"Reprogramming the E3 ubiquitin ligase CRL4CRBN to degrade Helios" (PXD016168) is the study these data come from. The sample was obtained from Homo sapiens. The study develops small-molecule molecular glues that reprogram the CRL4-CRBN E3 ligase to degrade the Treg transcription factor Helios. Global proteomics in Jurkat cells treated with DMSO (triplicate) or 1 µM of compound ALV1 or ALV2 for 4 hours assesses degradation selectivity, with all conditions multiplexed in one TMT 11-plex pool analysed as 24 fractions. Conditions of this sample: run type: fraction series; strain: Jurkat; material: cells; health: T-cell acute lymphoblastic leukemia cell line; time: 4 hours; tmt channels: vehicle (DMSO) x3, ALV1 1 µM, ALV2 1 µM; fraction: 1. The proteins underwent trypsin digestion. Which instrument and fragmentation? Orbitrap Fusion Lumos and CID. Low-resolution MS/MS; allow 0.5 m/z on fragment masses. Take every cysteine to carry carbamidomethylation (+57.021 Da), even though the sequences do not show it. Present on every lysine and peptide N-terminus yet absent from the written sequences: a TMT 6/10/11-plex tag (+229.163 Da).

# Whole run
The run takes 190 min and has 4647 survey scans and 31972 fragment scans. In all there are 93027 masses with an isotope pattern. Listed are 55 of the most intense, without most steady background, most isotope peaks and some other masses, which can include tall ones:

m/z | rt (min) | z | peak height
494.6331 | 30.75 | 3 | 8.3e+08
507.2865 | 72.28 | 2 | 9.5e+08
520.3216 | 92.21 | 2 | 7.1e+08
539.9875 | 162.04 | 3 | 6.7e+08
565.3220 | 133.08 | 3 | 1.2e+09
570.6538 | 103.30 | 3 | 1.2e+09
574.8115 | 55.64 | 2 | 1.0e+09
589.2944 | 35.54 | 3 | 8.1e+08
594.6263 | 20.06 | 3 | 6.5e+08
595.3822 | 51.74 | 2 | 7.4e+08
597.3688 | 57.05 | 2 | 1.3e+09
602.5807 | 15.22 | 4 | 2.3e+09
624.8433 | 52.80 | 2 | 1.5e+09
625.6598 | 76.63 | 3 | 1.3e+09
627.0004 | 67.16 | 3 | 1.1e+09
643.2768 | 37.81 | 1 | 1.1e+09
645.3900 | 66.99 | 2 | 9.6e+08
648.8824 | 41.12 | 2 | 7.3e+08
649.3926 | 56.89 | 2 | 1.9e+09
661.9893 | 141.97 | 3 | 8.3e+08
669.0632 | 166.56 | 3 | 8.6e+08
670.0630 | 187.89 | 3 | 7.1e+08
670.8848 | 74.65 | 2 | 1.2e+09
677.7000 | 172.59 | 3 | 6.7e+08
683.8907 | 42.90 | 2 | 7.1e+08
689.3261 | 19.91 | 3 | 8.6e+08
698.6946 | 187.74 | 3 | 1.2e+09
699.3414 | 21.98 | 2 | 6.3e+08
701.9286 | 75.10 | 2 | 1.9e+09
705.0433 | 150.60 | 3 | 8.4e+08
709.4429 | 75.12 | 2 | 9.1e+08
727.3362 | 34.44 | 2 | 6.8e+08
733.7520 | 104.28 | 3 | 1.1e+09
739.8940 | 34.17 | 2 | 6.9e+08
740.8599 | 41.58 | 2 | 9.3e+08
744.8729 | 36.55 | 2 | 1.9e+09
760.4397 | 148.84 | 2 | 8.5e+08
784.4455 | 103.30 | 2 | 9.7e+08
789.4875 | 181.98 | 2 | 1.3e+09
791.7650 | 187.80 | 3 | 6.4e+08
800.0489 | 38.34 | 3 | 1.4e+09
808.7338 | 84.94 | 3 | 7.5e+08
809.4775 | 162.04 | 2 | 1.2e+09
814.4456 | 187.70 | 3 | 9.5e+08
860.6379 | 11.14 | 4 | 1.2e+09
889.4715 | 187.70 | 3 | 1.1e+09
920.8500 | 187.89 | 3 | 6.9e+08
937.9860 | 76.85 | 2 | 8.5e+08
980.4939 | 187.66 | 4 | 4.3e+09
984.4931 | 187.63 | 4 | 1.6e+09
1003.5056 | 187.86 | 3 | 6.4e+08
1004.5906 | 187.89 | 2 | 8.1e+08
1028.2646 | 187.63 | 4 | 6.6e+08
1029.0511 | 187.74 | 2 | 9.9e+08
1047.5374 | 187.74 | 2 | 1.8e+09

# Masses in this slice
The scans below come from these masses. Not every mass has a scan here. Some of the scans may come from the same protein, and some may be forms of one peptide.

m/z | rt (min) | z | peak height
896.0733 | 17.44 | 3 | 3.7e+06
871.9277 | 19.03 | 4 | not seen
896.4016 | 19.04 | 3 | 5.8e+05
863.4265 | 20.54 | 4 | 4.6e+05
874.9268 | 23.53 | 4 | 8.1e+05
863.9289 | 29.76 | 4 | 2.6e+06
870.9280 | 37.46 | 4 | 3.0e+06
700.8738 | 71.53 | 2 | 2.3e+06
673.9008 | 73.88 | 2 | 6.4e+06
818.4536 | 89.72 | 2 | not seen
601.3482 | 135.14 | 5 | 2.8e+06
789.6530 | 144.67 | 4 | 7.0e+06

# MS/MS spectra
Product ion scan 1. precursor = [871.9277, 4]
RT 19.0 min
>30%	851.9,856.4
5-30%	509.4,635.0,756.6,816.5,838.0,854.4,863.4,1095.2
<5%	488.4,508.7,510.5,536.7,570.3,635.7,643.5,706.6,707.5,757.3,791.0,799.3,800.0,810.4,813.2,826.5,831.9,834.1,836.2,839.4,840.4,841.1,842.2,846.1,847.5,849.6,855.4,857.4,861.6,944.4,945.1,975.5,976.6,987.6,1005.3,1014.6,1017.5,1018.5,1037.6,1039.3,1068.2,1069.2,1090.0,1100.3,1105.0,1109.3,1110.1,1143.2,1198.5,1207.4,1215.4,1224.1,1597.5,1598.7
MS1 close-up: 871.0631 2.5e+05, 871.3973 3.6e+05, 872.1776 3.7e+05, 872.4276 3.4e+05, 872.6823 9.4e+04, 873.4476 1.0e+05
Interpreted peaks: -
Likeliest peptide: no confident match

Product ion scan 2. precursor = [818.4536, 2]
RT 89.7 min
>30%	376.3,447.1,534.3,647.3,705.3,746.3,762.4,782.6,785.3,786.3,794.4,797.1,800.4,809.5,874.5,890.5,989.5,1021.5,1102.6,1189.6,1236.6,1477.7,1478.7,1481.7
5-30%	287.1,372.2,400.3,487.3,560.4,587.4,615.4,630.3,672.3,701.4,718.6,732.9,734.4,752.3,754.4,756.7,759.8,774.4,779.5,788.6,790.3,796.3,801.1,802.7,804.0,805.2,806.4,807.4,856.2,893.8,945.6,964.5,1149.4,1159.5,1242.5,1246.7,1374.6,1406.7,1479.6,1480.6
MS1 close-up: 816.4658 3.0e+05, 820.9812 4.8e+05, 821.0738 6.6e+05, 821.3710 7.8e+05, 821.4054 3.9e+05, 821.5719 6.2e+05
Interpreted peaks: 534.3 [y(5)], 647.3 [y(6) +L], 746.3 [y(7) +V], 874.5 [y(8) +Q], 1021.5 [y(9) +F], 1149.4 [y(10) +Q], 1236.6 [y(11) +S], 287.1 [b(1) +G], 400.3 [b(2) +I], 487.3 [b(3) +S], 615.4 [b(4) +Q], 762.4 [b(5) +F], 890.5 [b(6) +Q], 989.5 [b(7) +V], 1102.6 [b(8) +L], 1159.5 [b(9) +G], 1246.7 [b(10) +S], 1374.6 [b(11) +Q], 630.3 [y(6)-NH3], 372.2 [a(2)], 587.4 [a(4)], 734.4 [a(5)], 809.5 [parent-H2O²⁺]
Likeliest peptide: GISQFQVLGSQSR
Match confidence: 99%
Close rivals: nothing close

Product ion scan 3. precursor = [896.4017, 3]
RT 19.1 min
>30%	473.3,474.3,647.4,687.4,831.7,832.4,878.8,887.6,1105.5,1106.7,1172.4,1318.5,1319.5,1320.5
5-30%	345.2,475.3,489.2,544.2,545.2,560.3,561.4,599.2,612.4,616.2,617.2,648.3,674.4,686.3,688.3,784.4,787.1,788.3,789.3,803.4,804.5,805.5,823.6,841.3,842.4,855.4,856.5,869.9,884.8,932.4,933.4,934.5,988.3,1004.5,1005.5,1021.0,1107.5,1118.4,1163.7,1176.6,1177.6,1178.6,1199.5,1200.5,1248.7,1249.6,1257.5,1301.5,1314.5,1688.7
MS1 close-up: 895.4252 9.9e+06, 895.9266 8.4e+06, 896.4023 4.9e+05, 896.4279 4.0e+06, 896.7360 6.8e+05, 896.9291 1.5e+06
Interpreted peaks: 489.2 [y(4)], 647.4 [y(6) +GT], 784.4 [y(7) +H], 687.4 [y(12)²⁺], 1172.4 [y(21)²⁺], 345.2 [b(1) +N[+0.9840]], 612.4 [b(4) +GPL], 855.4 [b(6) +NE], 1199.5 [b(9) +SQE], 1314.5 [b(10) +D], 787.1 [b(12)²⁺ +EE], 887.6 [b(14)²⁺ +DS], 1021.0 [b(16)²⁺ +EH], 878.8 [b(14)-H2O²⁺], 648.3 [y(6) 13C], 1200.5 [b(9) 13C]
Likeliest peptide: N[+0.9840]GPLNESQEDEEDSEHGTSLNR
Match confidence: 90%
Close rivals: nothing close

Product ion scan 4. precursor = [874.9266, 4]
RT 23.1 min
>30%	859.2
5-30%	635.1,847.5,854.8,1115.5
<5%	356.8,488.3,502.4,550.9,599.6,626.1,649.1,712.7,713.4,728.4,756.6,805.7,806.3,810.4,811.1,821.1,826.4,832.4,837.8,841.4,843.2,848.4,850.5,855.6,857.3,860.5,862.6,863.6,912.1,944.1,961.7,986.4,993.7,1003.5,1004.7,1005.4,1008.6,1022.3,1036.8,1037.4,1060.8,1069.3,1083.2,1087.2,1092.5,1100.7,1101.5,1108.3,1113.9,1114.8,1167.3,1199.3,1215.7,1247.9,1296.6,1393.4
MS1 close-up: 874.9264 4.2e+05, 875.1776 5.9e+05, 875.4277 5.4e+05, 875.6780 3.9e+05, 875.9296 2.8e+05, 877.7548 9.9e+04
Interpreted peaks: 635.1 [y(12)²⁺], 1199.3 [y(23)²⁺], 1247.9 [y(24)²⁺ +P], 1003.5 [b(6)], 502.4 [b(6)²⁺], 550.9 [b(7)²⁺ +P], 993.7 [b(15)²⁺], 1004.7 [b(6) 13C]
Likeliest peptide: RPQYS[+27.9949]NPPVQGEVM[+15.9949]EGADNQGAGEQGRPVR
Match confidence: 80%
Close rivals: nothing close

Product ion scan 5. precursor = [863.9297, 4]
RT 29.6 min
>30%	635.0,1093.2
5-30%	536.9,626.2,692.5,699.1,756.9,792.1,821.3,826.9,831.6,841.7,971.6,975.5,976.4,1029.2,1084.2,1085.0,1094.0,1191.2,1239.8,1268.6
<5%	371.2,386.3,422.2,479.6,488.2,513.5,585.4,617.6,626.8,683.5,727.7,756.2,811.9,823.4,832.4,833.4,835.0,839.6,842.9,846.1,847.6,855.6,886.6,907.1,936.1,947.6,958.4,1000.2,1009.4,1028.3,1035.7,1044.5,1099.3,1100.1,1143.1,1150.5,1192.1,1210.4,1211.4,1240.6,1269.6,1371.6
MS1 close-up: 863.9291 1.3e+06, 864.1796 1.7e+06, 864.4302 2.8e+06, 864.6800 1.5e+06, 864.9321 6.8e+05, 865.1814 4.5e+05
Interpreted peaks: 371.2 [y(3) +PVR], 886.6 [y(17)²⁺], 936.1 [y(18)²⁺ +V], 1029.2 [y(20)²⁺ +GE], 1191.2 [y(23)²⁺ +PVQ], 1239.8 [y(24)²⁺ +P], 826.9 [y(24)³⁺], 386.3 [b(1) +R], 975.5 [b(6)], 488.2 [b(6)²⁺], 536.9 [b(7)²⁺ +P], 792.1 [b(12)²⁺], 907.1 [b(14)²⁺ +VM], 971.6 [b(15)²⁺ +E], 1035.7 [b(17)²⁺ +GA], 823.4 [y(7)-H2O], 958.4 [b(6)-NH3], 635.0 [b(9)²⁺ or y(12)²⁺], 1093.2 [b(18)²⁺ or y(21)²⁺], 976.4 [b(6) 13C]
Likeliest peptide: RPQYSNPPVQGEVMEGADNQGAGEQGRPVR
Match confidence: 99%
Close rivals: nothing close

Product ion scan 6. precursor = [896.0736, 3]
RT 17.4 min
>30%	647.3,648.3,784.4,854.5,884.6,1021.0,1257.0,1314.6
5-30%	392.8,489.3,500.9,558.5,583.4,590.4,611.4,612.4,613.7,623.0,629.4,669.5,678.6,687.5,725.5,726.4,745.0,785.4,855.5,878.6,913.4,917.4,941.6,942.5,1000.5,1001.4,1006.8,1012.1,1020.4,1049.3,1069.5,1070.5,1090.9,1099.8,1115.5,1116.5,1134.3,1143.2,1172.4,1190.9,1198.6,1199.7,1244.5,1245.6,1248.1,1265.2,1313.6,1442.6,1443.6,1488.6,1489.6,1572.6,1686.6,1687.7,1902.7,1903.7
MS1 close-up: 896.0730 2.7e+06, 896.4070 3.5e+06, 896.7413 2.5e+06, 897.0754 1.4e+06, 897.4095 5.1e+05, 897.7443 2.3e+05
Against scan 3, the neutral mass is about 0.98 Da lighter. Recurring here: scan 3's y(4), y(6), y(7), y(12)²⁺ and y(21)²⁺.
Interpreted peaks: 489.3 [y(4)], 590.4 [y(5) +T], 647.3 [y(6) +G], 784.4 [y(7) +H], 392.8 [y(7)²⁺], 913.4 [y(8) +E], 1000.5 [y(9) +S], 500.9 [y(9)²⁺], 1115.5 [y(10) +D], 558.5 [y(10)²⁺], 1244.5 [y(11) +E], 623.0 [y(11)²⁺], 687.5 [y(12)²⁺ +E], 1488.6 [y(13) +D], 745.0 [y(13)²⁺], 917.4 [y(16)²⁺ +SQE], 1172.4 [y(21)²⁺], 611.4 [b(4)], 725.5 [b(5) +N], 854.5 [b(6) +E], 941.6 [b(7) +S], 1069.5 [b(8) +Q], 1198.6 [b(9) +E], 1313.6 [b(10) +D], 1442.6 [b(11) +E], 1686.6 [b(13) +ED], 1902.7 [b(15) +SE], 1020.4 [b(16)²⁺ +H], 1049.3 [b(17)²⁺ +G], 1099.8 [b(18)²⁺ +T], 1143.2 [b(19)²⁺ +S], 1199.7 [b(20)²⁺ +L], 1257.0 [b(21)²⁺ +N], 629.4 [y(6)-H2O], 613.7 [y(11)-H2O²⁺], 878.6 [b(14)-H2O²⁺], 583.4 [a(4)], 1090.9 [b(18)-NH3²⁺ or b(18)-H2O²⁺], 612.4 [b(4) 13C], 648.3 [y(6) 13C], 726.4 [b(5) 13C], 785.4 [y(7) 13C], 855.5 [b(6) 13C], 942.5 [b(7) 13C], 1001.4 [y(9) 13C], 1070.5 [b(8) 13C], 1116.5 [y(10) 13C], 1245.6 [y(11) 13C]
Likeliest peptide: NGPLNESQEDEEDSEHGTSLNR
Match confidence: 99%
Close rivals: nothing close

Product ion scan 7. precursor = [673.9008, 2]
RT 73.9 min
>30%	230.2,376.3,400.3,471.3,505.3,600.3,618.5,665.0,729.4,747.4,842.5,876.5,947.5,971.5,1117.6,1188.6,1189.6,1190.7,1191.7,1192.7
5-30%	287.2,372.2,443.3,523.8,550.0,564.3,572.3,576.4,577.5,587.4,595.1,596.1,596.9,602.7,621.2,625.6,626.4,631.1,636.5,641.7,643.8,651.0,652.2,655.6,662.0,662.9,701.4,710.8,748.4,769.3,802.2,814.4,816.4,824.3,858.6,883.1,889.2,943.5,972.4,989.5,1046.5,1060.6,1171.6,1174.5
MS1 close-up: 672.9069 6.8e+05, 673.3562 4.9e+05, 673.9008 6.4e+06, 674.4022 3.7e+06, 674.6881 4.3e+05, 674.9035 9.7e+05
Interpreted peaks: 376.3 [y(1) +K], 505.3 [y(2) +E], 618.5 [y(3) +L], 747.4 [y(4) +E], 876.5 [y(5) +E], 947.5 [y(6) +A], 1060.6 [y(7) +L], 287.2 [b(1) +G], 400.3 [b(2) +L], 471.3 [b(3) +A], 600.3 [b(4) +E], 729.4 [b(5) +E], 842.5 [b(6) +L], 971.5 [b(7) +E], 858.6 [y(5)-H2O], 372.2 [a(2)], 443.3 [a(3)], 572.3 [a(4)], 701.4 [a(5)], 814.4 [a(6)], 943.5 [a(7)], 665.0 [parent-H2O²⁺], 748.4 [y(4) 13C], 972.4 [b(7) 13C]
Likeliest peptide: GLAEELEK
Match confidence: 99%
Close rivals: nothing close

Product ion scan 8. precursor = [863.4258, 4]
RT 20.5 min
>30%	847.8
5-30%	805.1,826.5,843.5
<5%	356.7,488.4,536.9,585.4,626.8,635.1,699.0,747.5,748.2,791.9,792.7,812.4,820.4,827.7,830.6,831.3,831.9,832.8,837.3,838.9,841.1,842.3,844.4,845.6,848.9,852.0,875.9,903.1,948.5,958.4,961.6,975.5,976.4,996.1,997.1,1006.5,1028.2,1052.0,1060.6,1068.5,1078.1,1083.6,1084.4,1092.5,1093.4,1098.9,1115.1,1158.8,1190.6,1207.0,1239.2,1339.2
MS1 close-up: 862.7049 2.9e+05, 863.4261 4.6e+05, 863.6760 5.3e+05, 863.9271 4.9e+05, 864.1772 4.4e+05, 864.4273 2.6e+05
Interpreted peaks: 747.5 [y(15)²⁺], 1028.2 [y(20)²⁺], 826.5 [y(24)³⁺], 975.5 [b(6)], 488.4 [b(6)²⁺], 536.9 [b(7)²⁺ +P], 699.0 [b(10)²⁺ +PVQ], 791.9 [b(12)²⁺ +GE], 843.5 [b(5)-H2O], 844.4 [b(5)-H2O 13C], 976.4 [b(6) 13C]
Likeliest peptide: RPQYSNPPVQGEVM[+15.9949]EGAD[-18.0106]NQGAGEQGRPVR
Match confidence: 25%
Close rivals: RPQYSNPPVQGEVM[+15.9949]EGADNQGAGE[-18.0106]QGRPVR (confidence 5%)
These differ only in where the modification sits.

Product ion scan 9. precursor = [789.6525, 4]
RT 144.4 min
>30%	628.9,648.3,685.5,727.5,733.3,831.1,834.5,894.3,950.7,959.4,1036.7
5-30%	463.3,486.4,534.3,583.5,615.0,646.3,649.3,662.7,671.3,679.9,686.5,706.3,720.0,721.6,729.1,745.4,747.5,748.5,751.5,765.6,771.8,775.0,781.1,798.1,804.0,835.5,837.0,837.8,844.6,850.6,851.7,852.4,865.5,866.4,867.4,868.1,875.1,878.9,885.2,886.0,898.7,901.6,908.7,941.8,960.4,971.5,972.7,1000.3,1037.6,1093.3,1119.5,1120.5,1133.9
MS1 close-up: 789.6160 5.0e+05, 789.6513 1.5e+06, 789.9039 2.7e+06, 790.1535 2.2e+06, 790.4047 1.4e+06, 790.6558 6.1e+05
Interpreted peaks: 463.3 [y(2) +SK], 534.3 [y(3) +A], 648.3 [y(4) +N], 747.5 [y(5) +V], 834.5 [y(6) +S], 971.5 [y(7) +H], 850.6 [y(13)²⁺], 894.3 [y(14)²⁺ +S], 950.7 [y(15)²⁺ +L], 733.3 [y(17)³⁺ +CH], 646.3 [b(4)], 745.4 [b(5) +V], 959.4 [b(7) +VD], 1119.5 [b(8) +C], 628.9 [b(9)²⁺ +H], 685.5 [b(10)²⁺ +L], 729.1 [b(11)²⁺ +S], 908.7 [b(14)²⁺ +DML], 972.7 [b(15)²⁺ +Q], 1036.7 [b(16)²⁺ +Q], 1093.3 [b(17)²⁺ +L], 649.3 [y(4) 13C], 748.5 [y(5) 13C], 835.5 [y(6) 13C], 960.4 [b(7) 13C], 1120.5 [b(8) 13C]
Likeliest peptide: ETGEVVDCHLSDMLQQLHSVNASK
Match confidence: 99%
Close rivals: nothing close

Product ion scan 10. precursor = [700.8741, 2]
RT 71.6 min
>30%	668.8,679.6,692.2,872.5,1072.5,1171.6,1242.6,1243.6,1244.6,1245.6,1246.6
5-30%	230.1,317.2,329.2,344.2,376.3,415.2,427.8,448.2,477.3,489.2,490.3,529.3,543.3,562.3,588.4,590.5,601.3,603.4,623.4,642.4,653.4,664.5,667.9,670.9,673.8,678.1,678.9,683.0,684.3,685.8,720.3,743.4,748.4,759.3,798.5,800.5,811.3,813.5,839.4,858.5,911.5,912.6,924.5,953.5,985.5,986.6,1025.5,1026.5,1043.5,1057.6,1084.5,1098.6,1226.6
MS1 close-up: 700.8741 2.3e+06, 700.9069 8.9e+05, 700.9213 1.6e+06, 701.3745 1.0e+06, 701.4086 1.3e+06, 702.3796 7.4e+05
Interpreted peaks: 376.3 [y(1) +K], 490.3 [y(2) +N], 653.4 [y(3) +Y], 839.4 [y(4) +W], 953.5 [y(5) +N], 477.3 [y(5)²⁺], 1084.5 [y(6) +M], 317.2 [b(1) +S], 448.2 [b(2) +M], 562.3 [b(3) +N], 748.4 [b(4) +W], 911.5 [b(5) +Y], 1025.5 [b(6) +N], 692.2 [parent-H2O²⁺], 912.6 [b(5) 13C], 1026.5 [b(6) 13C]
Likeliest peptide: SMNWYNK
Match confidence: 99%
Close rivals: nothing close

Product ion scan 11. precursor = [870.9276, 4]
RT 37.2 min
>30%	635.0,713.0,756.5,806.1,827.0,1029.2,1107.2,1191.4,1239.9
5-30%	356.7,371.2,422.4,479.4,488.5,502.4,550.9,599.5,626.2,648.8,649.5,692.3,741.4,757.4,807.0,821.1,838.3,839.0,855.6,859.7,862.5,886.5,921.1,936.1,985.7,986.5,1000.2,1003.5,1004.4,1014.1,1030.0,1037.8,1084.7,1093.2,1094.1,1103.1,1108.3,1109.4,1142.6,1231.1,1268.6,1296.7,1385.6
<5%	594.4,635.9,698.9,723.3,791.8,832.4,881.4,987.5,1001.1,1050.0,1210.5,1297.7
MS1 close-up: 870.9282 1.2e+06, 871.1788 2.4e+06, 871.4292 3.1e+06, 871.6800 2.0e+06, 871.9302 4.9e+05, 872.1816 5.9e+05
Against scan 5, this peptide measures about 27.99 Da heavier. Shared peaks include scan 5's y(3), y(17)²⁺, y(18)²⁺, y(20)²⁺, y(23)²⁺, y(24)²⁺ and y(24)³⁺. Moved by the same mass, divided by the ion's charge: that scan's b(6) to 1003.5, b(6)²⁺ to 502.4, b(7)²⁺ to 550.9, b(12)²⁺ to 806.1, b(14)²⁺ to 921.1.
Interpreted peaks: 371.2 [y(3) +PVR], 356.7 [y(6)²⁺ +QGR], 1268.6 [y(12)], 635.0 [y(12)²⁺], 692.3 [y(13)²⁺ +D], 756.5 [y(15)²⁺ +GA], 821.1 [y(16)²⁺ +E], 886.5 [y(17)²⁺ +M], 936.1 [y(18)²⁺ +V], 1029.2 [y(20)²⁺ +GE], 1093.2 [y(21)²⁺ +Q], 1142.6 [y(22)²⁺ +V], 1191.4 [y(23)²⁺ +P], 1239.9 [y(24)²⁺ +P], 827.0 [y(24)³⁺], 1003.5 [b(6)], 502.4 [b(6)²⁺], 550.9 [b(7)²⁺ +P], 599.5 [b(8)²⁺ +P], 648.8 [b(9)²⁺ +V], 713.0 [b(10)²⁺ +Q], 741.4 [b(11)²⁺ +G], 806.1 [b(12)²⁺ +E], 855.6 [b(13)²⁺ +V], 921.1 [b(14)²⁺ +M], 985.7 [b(15)²⁺ +E], 1014.1 [b(16)²⁺ +G], 1107.2 [b(18)²⁺ +AD], 1103.1 [b(29)³⁺], 881.4 [y(8)-NH3], 594.4 [b(3)-NH3], 1296.7 [b(9) or y(25)²⁺], 1004.4 [b(6) 13C]
Likeliest peptide: RPQYS[+27.9949]NPPVQGEVMEGADNQGAGEQGRPVR
Match confidence: 85%
Close rivals: nothing close

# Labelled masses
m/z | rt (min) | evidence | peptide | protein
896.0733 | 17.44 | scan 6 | NGPLNESQEDEEDSEHGTSLNR | TAOK3
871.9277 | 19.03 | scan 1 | unknown | -
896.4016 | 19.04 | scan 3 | N[+0.9840]GPLNESQEDEEDSEHGTSLNR | TAOK3
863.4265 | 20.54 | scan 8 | RPQYSNPPVQGEVM[+15.9949]EGAD[-18.0106]NQGAGEQGRPVR (only a guess) | YBX1, if the peptide is right
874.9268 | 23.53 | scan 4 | RPQYS[+27.9949]NPPVQGEVM[+15.9949]EGADNQGAGEQGRPVR (uncertain) | YBX1, if the peptide is right
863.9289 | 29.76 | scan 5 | RPQYSNPPVQGEVMEGADNQGAGEQGRPVR | YBX1
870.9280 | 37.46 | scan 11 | RPQYS[+27.9949]NPPVQGEVMEGADNQGAGEQGRPVR | YBX1
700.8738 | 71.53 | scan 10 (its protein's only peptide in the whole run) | SMNWYNK | GK5 (rests on one peptide)
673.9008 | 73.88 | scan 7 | GLAEELEK | CIAPIN1
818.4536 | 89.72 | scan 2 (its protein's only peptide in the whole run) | GISQFQVLGSQSR | ARID5B (rests on one peptide)
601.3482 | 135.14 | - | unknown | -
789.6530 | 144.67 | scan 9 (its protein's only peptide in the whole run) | ETGEVVDCHLSDMLQQLHSVNASK | PLK1 (rests on one peptide)